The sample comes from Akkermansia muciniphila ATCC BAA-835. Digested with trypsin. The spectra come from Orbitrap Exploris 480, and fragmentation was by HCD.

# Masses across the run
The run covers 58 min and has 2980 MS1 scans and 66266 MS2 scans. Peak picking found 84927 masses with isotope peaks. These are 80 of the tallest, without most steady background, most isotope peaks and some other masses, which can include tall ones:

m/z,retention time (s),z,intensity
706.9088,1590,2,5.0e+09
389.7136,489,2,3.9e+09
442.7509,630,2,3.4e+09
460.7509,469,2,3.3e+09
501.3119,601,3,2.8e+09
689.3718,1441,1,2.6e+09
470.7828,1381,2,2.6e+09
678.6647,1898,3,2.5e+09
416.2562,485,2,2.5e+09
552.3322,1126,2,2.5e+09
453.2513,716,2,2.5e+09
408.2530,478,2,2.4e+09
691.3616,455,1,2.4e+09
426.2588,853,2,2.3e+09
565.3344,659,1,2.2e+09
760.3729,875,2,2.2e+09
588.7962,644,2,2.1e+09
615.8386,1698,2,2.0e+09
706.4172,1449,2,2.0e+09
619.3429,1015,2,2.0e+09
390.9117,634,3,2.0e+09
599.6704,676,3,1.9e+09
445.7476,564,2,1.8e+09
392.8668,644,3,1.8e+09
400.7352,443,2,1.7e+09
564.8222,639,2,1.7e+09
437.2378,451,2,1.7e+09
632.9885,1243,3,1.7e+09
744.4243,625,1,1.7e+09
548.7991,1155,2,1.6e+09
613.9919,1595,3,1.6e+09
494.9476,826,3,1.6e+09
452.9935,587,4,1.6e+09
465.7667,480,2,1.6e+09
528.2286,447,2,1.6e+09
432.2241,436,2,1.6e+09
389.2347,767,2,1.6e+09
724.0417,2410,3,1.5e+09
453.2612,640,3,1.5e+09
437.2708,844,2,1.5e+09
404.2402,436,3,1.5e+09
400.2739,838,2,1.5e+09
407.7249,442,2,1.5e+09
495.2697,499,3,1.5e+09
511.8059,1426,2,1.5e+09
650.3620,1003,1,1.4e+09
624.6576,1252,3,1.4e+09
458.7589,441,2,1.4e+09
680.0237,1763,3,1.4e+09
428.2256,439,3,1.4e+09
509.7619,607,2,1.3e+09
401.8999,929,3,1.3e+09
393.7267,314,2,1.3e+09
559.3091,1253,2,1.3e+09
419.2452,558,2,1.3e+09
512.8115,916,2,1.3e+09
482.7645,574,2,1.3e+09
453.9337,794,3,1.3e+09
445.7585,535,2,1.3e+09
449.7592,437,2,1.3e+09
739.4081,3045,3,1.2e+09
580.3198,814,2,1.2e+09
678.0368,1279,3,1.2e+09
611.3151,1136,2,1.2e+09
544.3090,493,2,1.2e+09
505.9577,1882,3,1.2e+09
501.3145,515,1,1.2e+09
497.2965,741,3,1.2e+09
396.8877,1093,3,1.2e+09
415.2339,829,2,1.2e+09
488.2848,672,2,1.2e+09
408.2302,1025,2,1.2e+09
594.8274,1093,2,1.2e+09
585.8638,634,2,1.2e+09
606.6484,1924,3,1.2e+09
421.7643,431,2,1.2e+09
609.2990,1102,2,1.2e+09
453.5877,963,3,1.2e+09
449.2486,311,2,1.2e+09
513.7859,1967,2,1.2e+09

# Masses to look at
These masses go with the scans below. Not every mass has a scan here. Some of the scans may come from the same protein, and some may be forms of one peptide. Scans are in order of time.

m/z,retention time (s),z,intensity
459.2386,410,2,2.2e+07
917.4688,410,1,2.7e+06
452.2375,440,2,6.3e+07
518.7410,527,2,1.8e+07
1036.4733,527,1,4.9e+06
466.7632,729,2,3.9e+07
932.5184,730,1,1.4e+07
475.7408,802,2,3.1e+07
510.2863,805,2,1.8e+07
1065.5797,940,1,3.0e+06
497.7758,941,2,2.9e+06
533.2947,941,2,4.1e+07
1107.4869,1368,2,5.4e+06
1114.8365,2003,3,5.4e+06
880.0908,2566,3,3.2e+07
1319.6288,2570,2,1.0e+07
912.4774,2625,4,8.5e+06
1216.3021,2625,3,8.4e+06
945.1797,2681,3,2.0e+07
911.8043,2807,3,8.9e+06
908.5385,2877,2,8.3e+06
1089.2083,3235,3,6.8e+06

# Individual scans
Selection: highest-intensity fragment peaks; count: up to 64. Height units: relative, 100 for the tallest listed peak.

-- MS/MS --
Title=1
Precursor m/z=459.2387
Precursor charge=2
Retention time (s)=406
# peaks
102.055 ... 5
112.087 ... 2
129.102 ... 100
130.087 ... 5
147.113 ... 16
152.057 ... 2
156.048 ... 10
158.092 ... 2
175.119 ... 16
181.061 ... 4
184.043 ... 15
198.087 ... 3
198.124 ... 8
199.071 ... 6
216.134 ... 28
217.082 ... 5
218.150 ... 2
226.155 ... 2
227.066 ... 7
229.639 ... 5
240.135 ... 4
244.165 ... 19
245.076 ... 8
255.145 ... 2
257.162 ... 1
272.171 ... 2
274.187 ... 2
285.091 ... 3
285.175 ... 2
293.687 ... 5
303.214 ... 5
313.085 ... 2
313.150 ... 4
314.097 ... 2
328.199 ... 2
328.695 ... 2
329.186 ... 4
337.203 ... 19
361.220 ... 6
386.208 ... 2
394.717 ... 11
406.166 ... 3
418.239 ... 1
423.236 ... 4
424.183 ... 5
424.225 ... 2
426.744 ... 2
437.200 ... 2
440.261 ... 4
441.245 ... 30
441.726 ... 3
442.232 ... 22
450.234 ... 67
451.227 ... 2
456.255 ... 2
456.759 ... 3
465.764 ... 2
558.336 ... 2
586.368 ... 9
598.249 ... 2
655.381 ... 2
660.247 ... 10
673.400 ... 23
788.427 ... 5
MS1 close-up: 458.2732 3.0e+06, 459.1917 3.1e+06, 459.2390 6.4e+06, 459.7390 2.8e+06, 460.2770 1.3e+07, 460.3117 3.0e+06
ID: EDSKPSVR (confident, 99%)
From: TonB-dependent receptor (Amuc_1684, B2UM58)
Peak identities: 175.119 (y1) | 274.187 (y2) | 361.220 (y3) | 229.639 (y4^2) | 586.368 (y5) | 293.687 (y5^2) | 673.400 (y6) | 337.203 (y6^2) | 788.427 (y7) | 394.717 (y7^2) | 245.076 (b2) | 158.092 (y1-17) | 257.162 (y2-17) | 440.261 (y4-18) | 441.245 (y4-17) | 285.175 (y5-17^2) | 328.199 (y6-18^2) | 227.066 (b2-18) | 314.097 (b3-18) | 102.055 (a1) | 217.082 (a2) | 450.234 (precursor-18^2) | 198.124 (internal SK-18) | 216.134 (internal SK) | 226.155 (internal KP) | 112.087 (immonium R-17)

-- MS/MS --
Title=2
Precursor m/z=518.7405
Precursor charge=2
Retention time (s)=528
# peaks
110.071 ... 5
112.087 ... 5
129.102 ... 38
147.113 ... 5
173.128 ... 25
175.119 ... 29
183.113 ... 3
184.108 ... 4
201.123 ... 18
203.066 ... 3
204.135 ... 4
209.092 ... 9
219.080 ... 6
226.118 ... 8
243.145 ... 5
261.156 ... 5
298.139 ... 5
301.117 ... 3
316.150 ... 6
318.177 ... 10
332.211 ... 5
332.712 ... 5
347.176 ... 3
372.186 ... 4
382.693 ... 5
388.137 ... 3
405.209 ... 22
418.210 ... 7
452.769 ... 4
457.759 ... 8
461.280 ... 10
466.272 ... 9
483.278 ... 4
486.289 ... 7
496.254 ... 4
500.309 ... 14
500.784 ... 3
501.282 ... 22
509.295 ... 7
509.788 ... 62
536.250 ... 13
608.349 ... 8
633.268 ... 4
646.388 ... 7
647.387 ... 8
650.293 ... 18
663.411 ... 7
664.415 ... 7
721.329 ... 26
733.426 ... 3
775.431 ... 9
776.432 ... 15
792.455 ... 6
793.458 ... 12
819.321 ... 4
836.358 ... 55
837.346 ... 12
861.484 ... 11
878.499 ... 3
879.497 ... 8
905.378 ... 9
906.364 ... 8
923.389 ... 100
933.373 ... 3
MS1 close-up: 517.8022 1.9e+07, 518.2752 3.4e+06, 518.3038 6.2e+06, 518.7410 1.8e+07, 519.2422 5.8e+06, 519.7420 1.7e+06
ID: ISDANMSGNK (confident, 99%)
From: TonB-dependent receptor (Amuc_1684, B2UM58)
Peak identities: 147.113 (y1) | 261.156 (y2) | 318.177 (y3) | 405.209 (y4) | 536.250 (y5) | 650.293 (y6) | 721.329 (y7) | 836.358 (y8) | 923.389 (y9) | 201.123 (b2) | 316.150 (b3) | 129.102 (y1-18) | 243.145 (y2-18) | 633.268 (y6-17) | 905.378 (y9-18) | 906.364 (y9-17) | 183.113 (b2-18) | 298.139 (b3-18) | 173.128 (a2) | 203.066 (internal SD) | 219.080 (internal MS) | 301.117 (internal DAN)

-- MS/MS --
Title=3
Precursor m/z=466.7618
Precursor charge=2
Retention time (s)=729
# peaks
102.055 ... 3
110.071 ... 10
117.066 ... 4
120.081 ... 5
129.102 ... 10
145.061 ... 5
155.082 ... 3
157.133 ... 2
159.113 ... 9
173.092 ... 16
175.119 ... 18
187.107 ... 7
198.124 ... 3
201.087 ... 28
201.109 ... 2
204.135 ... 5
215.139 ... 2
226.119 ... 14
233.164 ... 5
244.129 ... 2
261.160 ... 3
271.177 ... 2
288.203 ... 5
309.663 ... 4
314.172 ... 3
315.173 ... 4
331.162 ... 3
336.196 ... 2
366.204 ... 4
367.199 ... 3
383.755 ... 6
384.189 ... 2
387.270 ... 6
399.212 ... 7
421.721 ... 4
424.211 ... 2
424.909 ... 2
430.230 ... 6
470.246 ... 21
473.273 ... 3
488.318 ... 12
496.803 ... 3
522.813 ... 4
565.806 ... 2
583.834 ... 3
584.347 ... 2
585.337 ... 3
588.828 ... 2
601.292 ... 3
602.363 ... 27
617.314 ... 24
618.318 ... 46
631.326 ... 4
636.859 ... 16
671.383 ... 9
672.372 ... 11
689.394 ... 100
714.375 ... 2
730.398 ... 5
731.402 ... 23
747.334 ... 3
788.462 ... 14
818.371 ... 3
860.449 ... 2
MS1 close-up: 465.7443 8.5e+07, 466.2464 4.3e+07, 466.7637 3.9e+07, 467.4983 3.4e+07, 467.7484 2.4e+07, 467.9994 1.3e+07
ID: GSVSNTVIR (confident, 99%)
From: TonB-dependent receptor (Amuc_1684, B2UM58)
Peak identities: 175.119 (y1) | 288.203 (y2) | 387.270 (y3) | 488.318 (y4) | 602.363 (y5) | 689.394 (y6) | 788.462 (y7) | 145.061 (b2) | 244.129 (b3) | 331.162 (b4) | 271.177 (y2-17) | 584.347 (y5-18) | 585.337 (y5-17) | 671.383 (y6-18) | 672.372 (y6-17) | 336.196 (y6-18^2) | 226.119 (b3-18) | 117.066 (a2) | 159.113 (internal SV-28) | 187.107 (internal SV)
Probable co-eluting peptide: AEIFASHR, charge 2, m/z 465.74; its peaks: 201.087 (b2) | 314.172 (b3) | 399.212 (y3) | 470.246 (y4) | 617.314 (y5) | 730.398 (y6)

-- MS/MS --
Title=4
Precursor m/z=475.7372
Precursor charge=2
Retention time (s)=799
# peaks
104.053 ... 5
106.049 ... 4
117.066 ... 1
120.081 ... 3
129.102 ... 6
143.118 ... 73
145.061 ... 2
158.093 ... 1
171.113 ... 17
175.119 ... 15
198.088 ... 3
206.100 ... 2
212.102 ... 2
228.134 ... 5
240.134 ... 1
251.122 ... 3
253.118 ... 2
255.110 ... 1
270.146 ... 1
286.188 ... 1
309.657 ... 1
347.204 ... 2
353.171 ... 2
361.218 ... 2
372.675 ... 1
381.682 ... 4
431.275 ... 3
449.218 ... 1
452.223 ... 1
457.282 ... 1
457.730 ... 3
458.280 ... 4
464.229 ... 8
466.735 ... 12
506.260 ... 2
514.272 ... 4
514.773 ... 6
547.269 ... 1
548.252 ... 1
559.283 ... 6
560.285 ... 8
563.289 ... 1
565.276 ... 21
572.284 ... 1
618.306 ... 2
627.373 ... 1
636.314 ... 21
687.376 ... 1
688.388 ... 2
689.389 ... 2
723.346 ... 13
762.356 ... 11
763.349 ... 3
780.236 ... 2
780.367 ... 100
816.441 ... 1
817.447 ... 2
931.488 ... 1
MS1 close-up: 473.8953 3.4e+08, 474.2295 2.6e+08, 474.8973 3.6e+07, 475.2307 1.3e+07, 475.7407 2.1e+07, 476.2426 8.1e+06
ID: GIGSATCSVR (leaning, 80%); GLGSATCSVR (doubtful, 10%)
From: Lipoprotein (Amuc_0356, B2UMY9)
Peak identities for the leading candidate: 175.119 (y1) | 361.218 (y3) | 464.229 (y4) | 565.276 (y5) | 636.314 (y6) | 723.346 (y7) | 780.367 (y8) | 171.113 (b2) | 228.134 (b3) | 158.093 (y1-17) | 547.269 (y5-18) | 548.252 (y5-17) | 618.306 (y6-18) | 309.657 (y6-18^2) | 353.171 (y7-18^2) | 762.356 (y8-18) | 381.682 (y8-18^2) | 143.118 (a2) | 466.735 (precursor-18^2) | 117.066 (internal GS-28) | 145.061 (internal GS)

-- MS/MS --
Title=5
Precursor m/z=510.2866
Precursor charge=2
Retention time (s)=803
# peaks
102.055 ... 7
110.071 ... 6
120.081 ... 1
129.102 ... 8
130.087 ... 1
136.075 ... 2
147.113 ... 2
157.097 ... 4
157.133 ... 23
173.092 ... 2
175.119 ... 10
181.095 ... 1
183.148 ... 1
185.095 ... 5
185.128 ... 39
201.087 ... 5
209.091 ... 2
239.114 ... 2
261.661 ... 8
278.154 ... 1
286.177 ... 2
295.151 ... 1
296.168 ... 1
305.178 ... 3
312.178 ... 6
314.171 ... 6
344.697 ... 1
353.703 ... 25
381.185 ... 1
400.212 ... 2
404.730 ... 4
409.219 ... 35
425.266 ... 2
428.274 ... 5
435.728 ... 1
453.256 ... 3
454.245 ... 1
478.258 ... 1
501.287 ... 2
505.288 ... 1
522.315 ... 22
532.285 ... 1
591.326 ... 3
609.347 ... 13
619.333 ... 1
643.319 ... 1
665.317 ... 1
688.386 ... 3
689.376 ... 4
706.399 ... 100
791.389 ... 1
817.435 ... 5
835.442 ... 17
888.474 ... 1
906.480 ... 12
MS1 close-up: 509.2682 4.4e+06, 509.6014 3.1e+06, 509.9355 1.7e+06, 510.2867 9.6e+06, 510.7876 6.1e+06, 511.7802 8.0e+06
ID: LAEPSPLHR (confident, 99%)
From: Cobalamin (Vitamin B12) biosynthesis CbiM protein (Amuc_1200, B2URE0)
Peak identities: 175.119 (y1) | 312.178 (y2) | 425.266 (y3) | 522.315 (y4) | 261.661 (y4^2) | 609.347 (y5) | 305.178 (y5^2) | 706.399 (y6) | 353.703 (y6^2) | 835.442 (y7) | 906.480 (y8) | 185.128 (b2) | 314.171 (b3) | 295.151 (y2-17) | 505.288 (y4-17) | 296.168 (y5-18^2) | 688.386 (y6-18) | 689.376 (y6-17) | 344.697 (y6-18^2) | 817.435 (y7-18) | 409.219 (y7-18^2) | 888.474 (y8-18) | 157.133 (a2) | 286.177 (a3) | 173.092 (internal AE-28) | 201.087 (internal AE) | 532.285 (internal PSPLH) | 102.055 (immonium E) | 110.071 (immonium H)

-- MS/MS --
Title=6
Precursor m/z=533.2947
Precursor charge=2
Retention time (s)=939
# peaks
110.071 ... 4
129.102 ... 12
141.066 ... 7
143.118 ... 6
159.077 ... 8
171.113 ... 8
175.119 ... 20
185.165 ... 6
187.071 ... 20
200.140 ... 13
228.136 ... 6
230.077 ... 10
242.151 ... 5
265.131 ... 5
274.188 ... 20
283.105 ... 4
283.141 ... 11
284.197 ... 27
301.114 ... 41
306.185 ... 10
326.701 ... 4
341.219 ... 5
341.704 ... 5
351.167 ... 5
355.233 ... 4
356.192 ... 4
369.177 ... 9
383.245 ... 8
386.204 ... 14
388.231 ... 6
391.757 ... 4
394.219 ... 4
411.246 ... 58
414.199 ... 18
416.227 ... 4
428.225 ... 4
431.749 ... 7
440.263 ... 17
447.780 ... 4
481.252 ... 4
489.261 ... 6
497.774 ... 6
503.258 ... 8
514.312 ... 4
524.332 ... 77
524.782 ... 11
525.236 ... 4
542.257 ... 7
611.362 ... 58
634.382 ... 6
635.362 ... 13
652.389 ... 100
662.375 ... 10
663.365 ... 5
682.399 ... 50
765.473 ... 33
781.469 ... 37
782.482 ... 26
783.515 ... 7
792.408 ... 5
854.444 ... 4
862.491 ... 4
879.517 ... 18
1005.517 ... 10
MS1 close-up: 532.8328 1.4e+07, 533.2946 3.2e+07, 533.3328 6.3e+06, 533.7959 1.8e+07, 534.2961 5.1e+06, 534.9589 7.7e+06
ID: ADNLQIHVR (confident, 99%)
From: Putative PTS IIA-like nitrogen-regulatory protein PtsN (Amuc_2048, B2UP87)
Peak identities: 175.119 (y1) | 274.188 (y2) | 411.246 (y3) | 524.332 (y4) | 652.389 (y5) | 326.701 (y5^2) | 765.473 (y6) | 879.517 (y7) | 440.263 (y7^2) | 497.774 (y8^2) | 187.071 (b2) | 301.114 (b3) | 414.199 (b4) | 542.257 (b5) | 792.408 (b7) | 394.219 (y3-17) | 635.362 (y5-17) | 862.491 (y7-17) | 431.749 (y7-17^2) | 489.261 (y8-17^2) | 283.105 (b3-18) | 525.236 (b5-17) | 159.077 (a2) | 386.204 (a4) | 524.782 (precursor-17^2) | 200.140 (internal NL-28) | 228.136 (internal NL) | 230.077 (internal DN) | 242.151 (internal LQ) | 355.233 (internal LQI) | 356.192 (internal NLQ) | 110.071 (immonium H)
Probable co-eluting peptide: GLIVAPPRGGK, charge 2, m/z 532.83; its peaks: 171.113 (b2) | 284.197 (b3) | 514.312 (y5) | 611.362 (y6) | 682.399 (y7) | 781.469 (y8)

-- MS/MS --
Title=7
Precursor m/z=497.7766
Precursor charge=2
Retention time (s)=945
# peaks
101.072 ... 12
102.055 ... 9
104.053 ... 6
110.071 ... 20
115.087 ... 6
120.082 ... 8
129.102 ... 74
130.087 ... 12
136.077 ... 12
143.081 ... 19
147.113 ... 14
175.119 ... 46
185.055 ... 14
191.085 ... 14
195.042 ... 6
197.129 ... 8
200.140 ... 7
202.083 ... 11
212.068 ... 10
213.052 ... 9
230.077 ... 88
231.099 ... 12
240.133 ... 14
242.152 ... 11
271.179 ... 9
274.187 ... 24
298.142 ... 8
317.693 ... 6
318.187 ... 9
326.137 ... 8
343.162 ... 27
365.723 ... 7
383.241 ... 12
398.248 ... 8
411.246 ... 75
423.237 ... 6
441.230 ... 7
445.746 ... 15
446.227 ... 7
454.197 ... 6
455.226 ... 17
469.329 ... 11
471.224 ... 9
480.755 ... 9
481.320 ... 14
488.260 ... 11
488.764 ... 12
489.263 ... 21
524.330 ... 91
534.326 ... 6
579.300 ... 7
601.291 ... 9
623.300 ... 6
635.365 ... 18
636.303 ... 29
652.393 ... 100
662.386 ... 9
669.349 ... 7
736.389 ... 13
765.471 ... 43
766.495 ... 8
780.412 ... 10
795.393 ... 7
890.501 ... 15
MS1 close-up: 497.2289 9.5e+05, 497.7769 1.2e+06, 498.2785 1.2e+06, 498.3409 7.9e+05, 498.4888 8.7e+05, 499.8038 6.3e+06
Against scan 6, this peptide measures about 71.04 Da lighter. The two peak together, so the shorter may have broken off the longer in the ion source. Shared peaks include that scan's y1, y2, y3, y4, y5 and y6. Shifted by that mass: that scan's b3 to 230.077 (b2 here), b4 to 343.162 (b3 here), b5 to 471.224 (b4 here).
ID: DNLQIHVR (confident, 99%)
From: Putative PTS IIA-like nitrogen-regulatory protein PtsN (Amuc_2048, B2UP87)
Peak identities: 175.119 (y1) | 274.187 (y2) | 411.246 (y3) | 524.330 (y4) | 652.393 (y5) | 765.471 (y6) | 383.241 (y6^2) | 230.077 (b2) | 343.162 (b3) | 471.224 (b4) | 635.365 (y5-17) | 318.187 (y5-17^2) | 212.068 (b2-18) | 213.052 (b2-17) | 326.137 (b3-17) | 454.197 (b4-17) | 202.083 (a2) | 489.263 (precursor-17^2) | 242.152 (internal LQ) | 101.072 (immonium Q) | 110.071 (immonium H)

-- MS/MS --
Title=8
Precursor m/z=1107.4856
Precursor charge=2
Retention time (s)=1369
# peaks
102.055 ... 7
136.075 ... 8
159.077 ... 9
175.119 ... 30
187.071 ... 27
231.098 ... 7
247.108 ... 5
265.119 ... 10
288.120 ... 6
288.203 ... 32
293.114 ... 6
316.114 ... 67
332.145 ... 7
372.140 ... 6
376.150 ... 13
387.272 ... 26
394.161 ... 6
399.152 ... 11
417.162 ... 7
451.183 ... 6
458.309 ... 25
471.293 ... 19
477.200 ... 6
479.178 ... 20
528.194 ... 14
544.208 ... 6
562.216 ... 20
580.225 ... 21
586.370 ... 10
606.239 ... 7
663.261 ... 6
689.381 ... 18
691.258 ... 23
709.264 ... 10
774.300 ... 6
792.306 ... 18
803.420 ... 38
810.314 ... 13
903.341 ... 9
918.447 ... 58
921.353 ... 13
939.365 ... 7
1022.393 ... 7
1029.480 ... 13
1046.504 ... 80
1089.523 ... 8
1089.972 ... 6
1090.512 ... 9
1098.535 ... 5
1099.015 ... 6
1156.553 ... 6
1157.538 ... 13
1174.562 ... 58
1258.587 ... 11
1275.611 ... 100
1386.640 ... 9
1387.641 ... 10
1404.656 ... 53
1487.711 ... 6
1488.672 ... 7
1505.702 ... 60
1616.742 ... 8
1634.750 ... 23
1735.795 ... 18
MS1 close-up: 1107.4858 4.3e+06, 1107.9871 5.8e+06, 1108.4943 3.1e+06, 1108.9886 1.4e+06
ID: DAEYTETETQQDNCQAVIR (confident, 99%)
From: Lipoprotein (Amuc_0356, B2UMY9)
Peak identities: 175.119 (y1) | 288.203 (y2) | 387.272 (y3) | 458.309 (y4) | 586.370 (y5) | 689.381 (y6) | 803.420 (y7) | 918.447 (y8) | 1046.504 (y9) | 1174.562 (y10) | 1275.611 (y11) | 1404.656 (y12) | 1505.702 (y13) | 1634.750 (y14) | 1735.795 (y15) | 187.071 (b2) | 316.114 (b3) | 479.178 (b4) | 580.225 (b5) | 709.264 (b6) | 810.314 (b7) | 939.365 (b8) | 1029.480 (y9-17) | 1156.553 (y10-18) | 1157.538 (y10-17) | 1258.587 (y11-17) | 1386.640 (y12-18) | 1488.672 (y13-17) | 1616.742 (y14-18) | 562.216 (b5-18) | 691.258 (b6-18) | 792.306 (b7-18) | 921.353 (b8-18) | 1022.393 (b9-18) | 159.077 (a2) | 288.120 (a3) | 451.183 (a4) | 231.098 (internal TE) | 247.108 (internal YT-18) | 265.119 (internal YT) | 293.114 (internal EY) | 332.145 (internal TET) | 376.150 (internal EYT-18) | 394.161 (internal EYT) | 102.055 (immonium E) | 136.075 (immonium Y) | 1387.641 (y12-18 13C)

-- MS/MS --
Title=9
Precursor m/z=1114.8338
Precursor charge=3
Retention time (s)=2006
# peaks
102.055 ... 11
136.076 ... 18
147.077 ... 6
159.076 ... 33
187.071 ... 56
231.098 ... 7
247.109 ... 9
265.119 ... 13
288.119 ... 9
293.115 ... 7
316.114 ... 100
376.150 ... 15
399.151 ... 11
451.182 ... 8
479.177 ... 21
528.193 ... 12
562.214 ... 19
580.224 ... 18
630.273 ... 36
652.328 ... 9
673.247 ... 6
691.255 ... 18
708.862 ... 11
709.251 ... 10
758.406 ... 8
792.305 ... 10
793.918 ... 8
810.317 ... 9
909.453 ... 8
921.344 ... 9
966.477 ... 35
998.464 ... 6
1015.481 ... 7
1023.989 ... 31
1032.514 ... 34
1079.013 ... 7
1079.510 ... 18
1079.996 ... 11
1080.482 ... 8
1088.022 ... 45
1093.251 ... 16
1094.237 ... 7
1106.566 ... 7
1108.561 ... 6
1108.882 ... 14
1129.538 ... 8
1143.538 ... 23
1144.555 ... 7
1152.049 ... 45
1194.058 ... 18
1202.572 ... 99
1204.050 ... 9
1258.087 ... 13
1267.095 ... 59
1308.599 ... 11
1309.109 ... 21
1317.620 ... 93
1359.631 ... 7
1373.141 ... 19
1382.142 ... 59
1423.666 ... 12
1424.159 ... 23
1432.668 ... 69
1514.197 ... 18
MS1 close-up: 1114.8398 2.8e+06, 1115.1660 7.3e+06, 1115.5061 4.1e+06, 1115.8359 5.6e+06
Compared with scan 8, the neutral mass is about 1128.52 Da heavier. The peaks in common include that scan's b2, b3, b4, b5 and b7.
ID: DAEYTETETQQDNCQAVIRDFRVPPSSDQ (confident, 99%)
From: Lipoprotein (Amuc_0356, B2UMY9)
Peak identities: 147.077 (y1) | 630.273 (y6) | 1032.514 (y9) | 652.328 (y11^2) | 708.862 (y12^2) | 758.406 (y13^2) | 793.918 (y14^2) | 909.453 (y16^2) | 966.477 (y17^2) | 1023.989 (y18^2) | 1088.022 (y19^2) | 1152.049 (y20^2) | 1202.572 (y21^2) | 1267.095 (y22^2) | 1317.620 (y23^2) | 1382.142 (y24^2) | 1432.668 (y25^2) | 1514.197 (y26^2) | 187.071 (b2) | 316.114 (b3) | 479.177 (b4) | 580.224 (b5) | 810.317 (b7) | 1015.481 (y9-17) | 1129.538 (y10-18) | 1079.013 (y19-18^2) | 1079.510 (y19-17^2) | 1143.538 (y20-17^2) | 1194.058 (y21-17^2) | 1258.087 (y22-18^2) | 1308.599 (y23-18^2) | 1309.109 (y23-17^2) | 1373.141 (y24-18^2) | 1423.666 (y25-18^2) | 1424.159 (y25-17^2) | 562.214 (b5-18) | 691.255 (b6-18) | 792.305 (b7-18) | 921.344 (b8-18) | 159.076 (a2) | 288.119 (a3) | 451.182 (a4) | 231.098 (internal TE) | 247.109 (internal YT-18) | 265.119 (internal YT) | 293.115 (internal EY) | 102.055 (immonium E) | 136.076 (immonium Y)

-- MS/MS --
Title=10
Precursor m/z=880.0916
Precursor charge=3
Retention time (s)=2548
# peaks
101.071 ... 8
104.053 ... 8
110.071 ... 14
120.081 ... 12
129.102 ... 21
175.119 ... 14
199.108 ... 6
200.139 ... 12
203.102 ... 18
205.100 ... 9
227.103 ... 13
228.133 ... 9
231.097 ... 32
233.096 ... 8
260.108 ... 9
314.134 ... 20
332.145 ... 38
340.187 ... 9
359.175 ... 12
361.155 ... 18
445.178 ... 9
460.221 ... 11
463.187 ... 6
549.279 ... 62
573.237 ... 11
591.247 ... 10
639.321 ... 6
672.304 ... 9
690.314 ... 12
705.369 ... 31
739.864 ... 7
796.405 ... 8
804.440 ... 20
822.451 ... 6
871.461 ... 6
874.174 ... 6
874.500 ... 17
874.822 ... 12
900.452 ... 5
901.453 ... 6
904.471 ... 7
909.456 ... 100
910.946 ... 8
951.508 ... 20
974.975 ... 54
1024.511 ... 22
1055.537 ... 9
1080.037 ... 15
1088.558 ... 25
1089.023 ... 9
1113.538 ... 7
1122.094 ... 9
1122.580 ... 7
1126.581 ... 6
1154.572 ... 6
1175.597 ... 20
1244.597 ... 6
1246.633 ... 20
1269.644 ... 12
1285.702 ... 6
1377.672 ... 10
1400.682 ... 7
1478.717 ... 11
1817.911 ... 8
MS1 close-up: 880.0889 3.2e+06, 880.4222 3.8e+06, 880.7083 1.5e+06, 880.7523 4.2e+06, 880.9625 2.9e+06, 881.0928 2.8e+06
ID: TETMQVMPELTMASHFVGVPYNR (confident, 99%)
From: TonB-dependent receptor (Amuc_1684, B2UM58)
Peak identities: 175.119 (y1) | 549.279 (y4) | 705.369 (y6) | 804.440 (y7) | 951.508 (y8) | 1088.558 (y9) | 1175.597 (y10) | 1246.633 (y11) | 1377.672 (y12) | 1478.717 (y13) | 739.864 (y13^2) | 796.405 (y14^2) | 1817.911 (y16) | 909.456 (y16^2) | 974.975 (y17^2) | 1024.511 (y18^2) | 231.097 (b2) | 332.145 (b3) | 463.187 (b4) | 591.247 (b5) | 690.314 (b6) | 900.452 (y16-18^2) | 1080.037 (y19-17^2) | 314.134 (b3-18) | 445.178 (b4-18) | 573.237 (b5-18) | 672.304 (b6-18) | 203.102 (a2) | 199.108 (internal PE-28) | 200.139 (internal QV-28) | 205.100 (internal TM-28) | 227.103 (internal PE) | 228.133 (internal QV) | 233.096 (internal TM) | 260.108 (internal MQ) | 340.187 (internal PEL) | 359.175 (internal MQV) | 361.155 (internal TMQ) | 460.221 (internal TMQV) | 101.071 (immonium Q) | 104.053 (immonium M) | 110.071 (immonium H) | 120.081 (immonium F)

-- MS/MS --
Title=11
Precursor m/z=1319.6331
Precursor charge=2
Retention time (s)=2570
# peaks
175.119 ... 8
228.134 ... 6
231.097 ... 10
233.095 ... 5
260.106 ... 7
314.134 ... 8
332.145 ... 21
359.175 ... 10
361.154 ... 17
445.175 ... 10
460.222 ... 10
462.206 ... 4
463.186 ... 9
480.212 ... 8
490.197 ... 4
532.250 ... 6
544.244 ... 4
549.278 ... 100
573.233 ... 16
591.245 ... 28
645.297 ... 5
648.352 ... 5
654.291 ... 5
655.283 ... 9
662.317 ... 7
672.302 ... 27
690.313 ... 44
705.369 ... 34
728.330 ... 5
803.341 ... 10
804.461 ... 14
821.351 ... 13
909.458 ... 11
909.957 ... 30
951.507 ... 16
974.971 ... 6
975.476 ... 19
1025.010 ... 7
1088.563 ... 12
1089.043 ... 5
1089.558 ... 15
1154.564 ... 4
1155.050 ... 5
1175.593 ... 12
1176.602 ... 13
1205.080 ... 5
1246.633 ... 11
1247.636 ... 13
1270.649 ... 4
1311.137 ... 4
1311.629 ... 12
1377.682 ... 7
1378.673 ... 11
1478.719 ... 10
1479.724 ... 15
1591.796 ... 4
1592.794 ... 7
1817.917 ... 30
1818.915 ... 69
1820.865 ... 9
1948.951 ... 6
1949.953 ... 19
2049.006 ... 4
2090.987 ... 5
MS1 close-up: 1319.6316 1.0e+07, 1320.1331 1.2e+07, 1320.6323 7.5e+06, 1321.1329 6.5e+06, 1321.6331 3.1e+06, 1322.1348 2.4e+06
Same neutral mass as scan 10, in a different charge state and at about the same time. The peaks in common include that scan's y9, y10, y11, y12, y13, y16, y16^2 and y17^2.
ID: TETMQVMPELTMASHFVGVPYNR (confident, 99%)
From: TonB-dependent receptor (Amuc_1684, B2UM58)
Peak identities: 175.119 (y1) | 549.278 (y4) | 648.352 (y5) | 705.369 (y6) | 951.507 (y8) | 1088.563 (y9) | 1175.593 (y10) | 1246.633 (y11) | 1377.682 (y12) | 1478.719 (y13) | 1591.796 (y14) | 1817.917 (y16) | 909.458 (y16^2) | 1948.951 (y17) | 974.971 (y17^2) | 231.097 (b2) | 332.145 (b3) | 463.186 (b4) | 591.245 (b5) | 690.313 (b6) | 821.351 (b7) | 532.250 (y4-17) | 314.134 (b3-18) | 445.175 (b4-18) | 573.233 (b5-18) | 672.302 (b6-18) | 803.341 (b7-18) | 662.317 (a6) | 228.134 (internal QV) | 233.095 (internal TM) | 260.106 (internal MQ) | 359.175 (internal MQV) | 361.154 (internal TMQ) | 460.222 (internal TMQV) | 490.197 (internal ETMQ) | 1089.558 (y9 13C) | 1176.602 (y10 13C) | 1247.636 (y11 13C) | 1479.724 (y13 13C) | 1592.794 (y14 13C)

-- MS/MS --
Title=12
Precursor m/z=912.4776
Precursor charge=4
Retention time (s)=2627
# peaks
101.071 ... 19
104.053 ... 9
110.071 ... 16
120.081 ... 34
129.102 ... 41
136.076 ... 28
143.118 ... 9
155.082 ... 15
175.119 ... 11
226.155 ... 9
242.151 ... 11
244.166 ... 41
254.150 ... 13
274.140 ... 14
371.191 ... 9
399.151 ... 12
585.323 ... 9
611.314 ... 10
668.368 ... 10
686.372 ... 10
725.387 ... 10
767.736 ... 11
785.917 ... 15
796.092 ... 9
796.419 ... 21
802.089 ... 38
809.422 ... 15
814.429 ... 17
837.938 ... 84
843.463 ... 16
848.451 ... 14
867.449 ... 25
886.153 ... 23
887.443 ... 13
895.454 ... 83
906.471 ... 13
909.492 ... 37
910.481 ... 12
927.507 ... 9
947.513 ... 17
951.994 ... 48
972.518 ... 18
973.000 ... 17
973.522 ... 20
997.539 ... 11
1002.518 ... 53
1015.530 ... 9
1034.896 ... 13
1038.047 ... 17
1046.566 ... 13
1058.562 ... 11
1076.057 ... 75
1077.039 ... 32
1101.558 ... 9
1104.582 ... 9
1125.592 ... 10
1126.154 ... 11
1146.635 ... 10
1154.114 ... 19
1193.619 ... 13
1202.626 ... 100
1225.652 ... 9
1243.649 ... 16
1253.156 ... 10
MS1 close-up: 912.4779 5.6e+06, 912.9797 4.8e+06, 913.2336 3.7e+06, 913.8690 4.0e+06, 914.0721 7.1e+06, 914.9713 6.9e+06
ID: AGIETLTGALSQTPGVFTLDGGGTWQRGSVSNTVIR (fairly confident, 90%)
From: TonB-dependent receptor (Amuc_1684, B2UM58)
Peak identities: 175.119 (y1) | 809.422 (y15^2) | 837.938 (y16^2) | 895.454 (y17^2) | 951.994 (y18^2) | 1002.518 (y19^2) | 1076.057 (y20^2) | 1125.592 (y21^2) | 1154.114 (y22^2) | 1202.626 (y23^2) | 802.089 (y23^3) | 1253.156 (y24^2) | 242.151 (b3) | 371.191 (b4) | 585.323 (b6) | 686.372 (b7) | 814.429 (b9) | 927.507 (b10) | 1243.649 (b13) | 1193.619 (y23-18^2) | 668.368 (b7-18) | 725.387 (b8-18) | 796.419 (b9-18) | 909.492 (b10-18) | 1225.652 (b13-18) | 101.071 (a2) | 155.082 (internal PG) | 254.150 (internal PGV) | 274.140 (internal SVS) | 120.081 (immonium F)

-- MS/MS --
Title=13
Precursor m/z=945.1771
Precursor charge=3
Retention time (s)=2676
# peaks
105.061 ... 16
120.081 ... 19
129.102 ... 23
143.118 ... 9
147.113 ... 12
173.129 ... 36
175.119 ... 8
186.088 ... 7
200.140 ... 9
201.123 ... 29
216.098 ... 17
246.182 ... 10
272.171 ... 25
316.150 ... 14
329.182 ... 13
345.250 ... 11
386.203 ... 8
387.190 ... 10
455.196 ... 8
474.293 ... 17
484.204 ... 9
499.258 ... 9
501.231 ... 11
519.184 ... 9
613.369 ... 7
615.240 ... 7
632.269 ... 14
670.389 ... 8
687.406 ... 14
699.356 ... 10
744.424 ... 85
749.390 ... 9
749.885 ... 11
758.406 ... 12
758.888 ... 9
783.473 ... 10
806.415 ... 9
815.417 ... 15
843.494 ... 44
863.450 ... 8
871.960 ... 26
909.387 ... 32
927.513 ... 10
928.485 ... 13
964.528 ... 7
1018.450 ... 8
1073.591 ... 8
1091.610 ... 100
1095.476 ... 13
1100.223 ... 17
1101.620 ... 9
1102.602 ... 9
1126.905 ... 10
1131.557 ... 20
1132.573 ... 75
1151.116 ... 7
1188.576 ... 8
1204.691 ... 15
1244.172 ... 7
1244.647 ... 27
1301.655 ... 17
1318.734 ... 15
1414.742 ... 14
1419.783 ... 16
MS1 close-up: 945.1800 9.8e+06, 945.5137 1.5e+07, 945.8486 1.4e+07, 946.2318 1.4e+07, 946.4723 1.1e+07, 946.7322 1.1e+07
Against scan 2, this peptide measures about 1797.04 Da heavier. Shared peaks include scan 2's b2, b3 and y1.
ID: ISDANMSGNKLLGITNLFTVGNVEVVK (confident, 99%)
From: TonB-dependent receptor (Amuc_1684, B2UM58)
Peak identities: 147.113 (y1) | 246.182 (y2) | 345.250 (y3) | 173.129 (y3^2) | 474.293 (y4) | 687.406 (y6) | 744.424 (y7) | 843.494 (y8) | 1091.610 (y10) | 1204.691 (y11) | 1318.734 (y12) | 1419.783 (y13) | 1101.620 (y21^2) | 201.123 (b2) | 316.150 (b3) | 387.190 (b4) | 501.231 (b5) | 632.269 (b6) | 1131.557 (b11) | 1301.655 (b13) | 1414.742 (b14) | 815.417 (b16^2) | 871.960 (b17^2) | 129.102 (y1-18) | 927.513 (y9-17) | 1073.591 (y10-18) | 484.204 (b5-17) | 615.240 (b6-17) | 699.356 (b14-17^2) | 749.390 (b15-18^2) | 749.885 (b15-17^2) | 806.415 (b16-18^2) | 863.450 (b17-17^2) | 186.088 (internal AN) | 216.098 (internal TN) | 329.182 (internal ITN) | 386.203 (internal GITN) | 120.081 (immonium F)

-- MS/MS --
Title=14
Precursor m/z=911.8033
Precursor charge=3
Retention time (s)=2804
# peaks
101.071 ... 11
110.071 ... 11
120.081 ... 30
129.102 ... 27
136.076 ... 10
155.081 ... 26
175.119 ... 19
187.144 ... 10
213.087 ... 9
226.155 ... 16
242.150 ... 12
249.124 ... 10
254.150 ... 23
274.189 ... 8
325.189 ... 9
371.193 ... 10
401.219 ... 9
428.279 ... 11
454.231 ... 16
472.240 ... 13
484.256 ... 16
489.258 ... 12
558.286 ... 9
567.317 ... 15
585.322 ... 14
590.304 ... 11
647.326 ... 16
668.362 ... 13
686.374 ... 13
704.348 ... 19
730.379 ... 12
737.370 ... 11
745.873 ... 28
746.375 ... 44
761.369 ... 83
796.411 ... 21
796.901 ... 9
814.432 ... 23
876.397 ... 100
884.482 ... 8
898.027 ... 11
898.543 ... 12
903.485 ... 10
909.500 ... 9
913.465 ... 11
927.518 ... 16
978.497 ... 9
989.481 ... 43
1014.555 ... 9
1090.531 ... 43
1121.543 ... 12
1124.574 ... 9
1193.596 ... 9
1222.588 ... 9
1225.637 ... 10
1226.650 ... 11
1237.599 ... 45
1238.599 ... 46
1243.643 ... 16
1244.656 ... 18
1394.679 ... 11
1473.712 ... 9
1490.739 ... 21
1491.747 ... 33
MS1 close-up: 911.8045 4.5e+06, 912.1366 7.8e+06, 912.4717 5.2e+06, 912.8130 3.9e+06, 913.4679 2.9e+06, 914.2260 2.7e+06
Against scan 12, the neutral mass is about 913.49 Da lighter. Shared peaks include scan 12's b3, b4, b6, b7, b9, b10 and y1. Moved by the same mass, divided by the ion's charge: scan 12's y23^2 to 745.873 (y14^2 here).
ID: AGIETLTGALSQTPGVFTLDGGGTWQR (confident, 99%)
From: TonB-dependent receptor (Amuc_1684, B2UM58)
Peak identities: 175.119 (y1) | 489.258 (y3) | 590.304 (y4) | 647.326 (y5) | 704.348 (y6) | 761.369 (y7) | 876.397 (y8) | 989.481 (y9) | 1090.531 (y10) | 1237.599 (y11) | 1490.739 (y14) | 745.873 (y14^2) | 242.150 (b3) | 371.193 (b4) | 472.240 (b5) | 585.322 (b6) | 686.374 (b7) | 814.432 (b9) | 927.518 (b10) | 1014.555 (b11) | 1473.712 (y14-17) | 454.231 (b5-18) | 567.317 (b6-18) | 668.362 (b7-18) | 909.500 (b10-18) | 1225.637 (b13-18) | 101.071 (a2) | 155.081 (internal PG) | 249.124 (internal FT) | 254.150 (internal PGV) | 401.219 (internal PGVF) | 120.081 (immonium F) | 746.375 (y14^2 13C) | 1226.650 (b13-18 13C) | 1238.599 (y11 13C) | 1491.747 (y14 13C)

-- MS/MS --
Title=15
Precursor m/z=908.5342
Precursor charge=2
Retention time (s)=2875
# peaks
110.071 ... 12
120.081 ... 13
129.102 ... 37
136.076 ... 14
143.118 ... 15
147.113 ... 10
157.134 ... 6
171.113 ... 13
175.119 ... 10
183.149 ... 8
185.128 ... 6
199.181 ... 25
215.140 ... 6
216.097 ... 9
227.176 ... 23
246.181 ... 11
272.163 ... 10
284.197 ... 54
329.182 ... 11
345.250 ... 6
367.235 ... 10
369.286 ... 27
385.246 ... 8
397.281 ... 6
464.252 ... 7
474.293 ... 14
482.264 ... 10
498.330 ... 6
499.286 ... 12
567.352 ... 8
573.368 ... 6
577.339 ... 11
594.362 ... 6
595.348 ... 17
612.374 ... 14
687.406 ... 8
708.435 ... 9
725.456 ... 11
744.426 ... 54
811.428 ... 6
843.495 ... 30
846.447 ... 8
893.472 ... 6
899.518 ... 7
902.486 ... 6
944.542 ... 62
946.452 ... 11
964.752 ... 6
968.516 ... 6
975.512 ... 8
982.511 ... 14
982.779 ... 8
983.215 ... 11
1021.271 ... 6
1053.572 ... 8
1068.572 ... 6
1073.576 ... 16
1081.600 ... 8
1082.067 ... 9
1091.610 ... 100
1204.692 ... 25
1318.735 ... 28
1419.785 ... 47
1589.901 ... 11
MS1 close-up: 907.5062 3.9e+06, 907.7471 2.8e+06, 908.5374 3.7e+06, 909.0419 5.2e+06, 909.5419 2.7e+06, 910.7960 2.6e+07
Compared with scan 13, the neutral mass is about 1017.46 Da lighter. Recurring here: scan 13's y4, y6, y7, y8, y10, y11, y12 and y13. Shifted by that mass: that scan's b13 to 284.197 (b3 here), b14 to 397.281 (b4 here).
ID: LLGITNLFTVGNVEVVK (confident, 99%)
From: TonB-dependent receptor (Amuc_1684, B2UM58)
Peak identities: 147.113 (y1) | 246.181 (y2) | 345.250 (y3) | 474.293 (y4) | 687.406 (y6) | 744.426 (y7) | 843.495 (y8) | 944.542 (y9) | 1091.610 (y10) | 1204.692 (y11) | 1318.735 (y12) | 1419.785 (y13) | 1589.901 (y15) | 227.176 (b2) | 284.197 (b3) | 397.281 (b4) | 498.330 (b5) | 612.374 (b6) | 725.456 (b7) | 129.102 (y1-18) | 594.362 (b6-18) | 595.348 (b6-17) | 708.435 (b7-17) | 199.181 (a2) | 369.286 (a4) | 143.118 (internal LG-28) | 171.113 (internal LG) | 215.140 (internal IT) | 216.097 (internal TN) | 272.163 (internal GIT) | 329.182 (internal ITN) | 385.246 (internal LGIT) | 120.081 (immonium F)

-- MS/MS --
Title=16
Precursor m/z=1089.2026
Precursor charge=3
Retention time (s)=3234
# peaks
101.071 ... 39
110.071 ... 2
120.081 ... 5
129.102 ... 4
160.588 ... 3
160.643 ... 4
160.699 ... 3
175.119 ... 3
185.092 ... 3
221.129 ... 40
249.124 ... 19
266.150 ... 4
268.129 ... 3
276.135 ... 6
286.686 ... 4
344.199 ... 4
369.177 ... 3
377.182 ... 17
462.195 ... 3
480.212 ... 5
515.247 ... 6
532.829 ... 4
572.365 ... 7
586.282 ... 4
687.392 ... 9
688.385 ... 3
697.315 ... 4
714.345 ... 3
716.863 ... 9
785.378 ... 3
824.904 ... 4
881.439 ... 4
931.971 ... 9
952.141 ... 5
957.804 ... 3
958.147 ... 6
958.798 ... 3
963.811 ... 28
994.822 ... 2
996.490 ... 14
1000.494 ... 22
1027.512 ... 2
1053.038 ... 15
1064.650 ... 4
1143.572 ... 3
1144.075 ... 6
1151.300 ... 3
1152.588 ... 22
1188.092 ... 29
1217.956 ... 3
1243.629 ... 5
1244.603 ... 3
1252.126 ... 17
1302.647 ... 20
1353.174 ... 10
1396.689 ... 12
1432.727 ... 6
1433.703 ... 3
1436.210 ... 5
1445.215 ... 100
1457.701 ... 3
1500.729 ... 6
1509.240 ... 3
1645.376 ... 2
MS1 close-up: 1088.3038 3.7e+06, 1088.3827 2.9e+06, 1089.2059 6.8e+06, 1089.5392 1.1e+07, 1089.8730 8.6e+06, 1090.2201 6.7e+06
ID: TFQPSTTQAQALETLTDSMAEVLDDRQLR (confident, 99%)
From: Putative PTS IIA-like nitrogen-regulatory protein PtsN (Amuc_2048, B2UP87)
Peak identities: 175.119 (y1) | 572.365 (y4) | 286.686 (y4^2) | 687.392 (y5) | 344.199 (y5^2) | 1432.727 (y12) | 716.863 (y12^2) | 824.904 (y14^2) | 881.439 (y15^2) | 931.971 (y16^2) | 996.490 (y17^2) | 1053.038 (y18^2) | 1152.588 (y20^2) | 1188.092 (y21^2) | 1252.126 (y22^2) | 1302.647 (y23^2) | 1353.174 (y24^2) | 1396.689 (y25^2) | 1445.215 (y26^2) | 963.811 (y26^3) | 1509.240 (y27^2) | 249.124 (b2) | 377.182 (b3) | 1143.572 (y20-18^2) | 1144.075 (y20-17^2) | 1243.629 (y22-17^2) | 1436.210 (y26-18^2) | 1500.729 (y27-17^2) | 221.129 (a2) | 185.092 (internal PS) | 276.135 (internal FQ) | 515.247 (internal PSTTQ) | 586.282 (internal PSTTQA) | 101.071 (immonium Q) | 120.081 (immonium F)

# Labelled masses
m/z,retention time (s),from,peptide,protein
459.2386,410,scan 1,EDSKPSVR,TonB-dependent receptor (B2UM58)
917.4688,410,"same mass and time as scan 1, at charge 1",EDSKPSVR,TonB-dependent receptor (B2UM58)
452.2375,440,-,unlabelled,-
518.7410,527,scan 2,ISDANMSGNK,TonB-dependent receptor (B2UM58)
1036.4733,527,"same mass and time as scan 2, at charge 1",ISDANMSGNK,TonB-dependent receptor (B2UM58)
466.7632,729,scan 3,GSVSNTVIR,TonB-dependent receptor (B2UM58)
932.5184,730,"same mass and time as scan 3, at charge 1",GSVSNTVIR,TonB-dependent receptor (B2UM58)
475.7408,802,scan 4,GIGSATCSVR (I or L uncertain),Lipoprotein (B2UMY9)
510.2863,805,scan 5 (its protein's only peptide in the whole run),LAEPSPLHR,Cobalamin (Vitamin B12) biosynthesis CbiM protein (B2URE0) (rests on one peptide)
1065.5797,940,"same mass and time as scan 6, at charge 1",ADNLQIHVR,Putative PTS IIA-like nitrogen-regulatory protein PtsN (B2UP87)
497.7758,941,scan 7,DNLQIHVR,Putative PTS IIA-like nitrogen-regulatory protein PtsN (B2UP87)
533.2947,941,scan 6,ADNLQIHVR,Putative PTS IIA-like nitrogen-regulatory protein PtsN (B2UP87)
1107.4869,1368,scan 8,DAEYTETETQQDNCQAVIR,Lipoprotein (B2UMY9)
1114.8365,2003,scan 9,DAEYTETETQQDNCQAVIRDFRVPPSSDQ,Lipoprotein (B2UMY9)
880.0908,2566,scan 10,TETMQVMPELTMASHFVGVPYNR,TonB-dependent receptor (B2UM58)
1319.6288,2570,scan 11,TETMQVMPELTMASHFVGVPYNR,TonB-dependent receptor (B2UM58)
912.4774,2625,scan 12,AGIETLTGALSQTPGVFTLDGGGTWQRGSVSNTVIR,TonB-dependent receptor (B2UM58)
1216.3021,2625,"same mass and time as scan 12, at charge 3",AGIETLTGALSQTPGVFTLDGGGTWQRGSVSNTVIR,TonB-dependent receptor (B2UM58)
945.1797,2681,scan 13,ISDANMSGNKLLGITNLFTVGNVEVVK,TonB-dependent receptor (B2UM58)
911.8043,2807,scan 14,AGIETLTGALSQTPGVFTLDGGGTWQR,TonB-dependent receptor (B2UM58)
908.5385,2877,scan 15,LLGITNLFTVGNVEVVK,TonB-dependent receptor (B2UM58)
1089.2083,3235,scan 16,TFQPSTTQAQALETLTDSMAEVLDDRQLR,Putative PTS IIA-like nitrogen-regulatory protein PtsN (B2UP87)

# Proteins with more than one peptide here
- Scans 1, 2, 3, 10, 11, 12, 13, 14 and 15: 8 peptides of TonB-dependent receptor (Amuc_1684, B2UM58). These scans cover residues 33-63, 79-114 and 131-157 of its 668 residues.
- Scans 4, 8 and 9: 3 peptides of Lipoprotein (Amuc_0356, B2UMY9). These scans cover residues 122-160 of its 160 residues.
- Scans 6, 7 and 16: 3 peptides of Putative PTS IIA-like nitrogen-regulatory protein PtsN (Amuc_2048, B2UP87). These scans cover residues 12-49 of its 157 residues.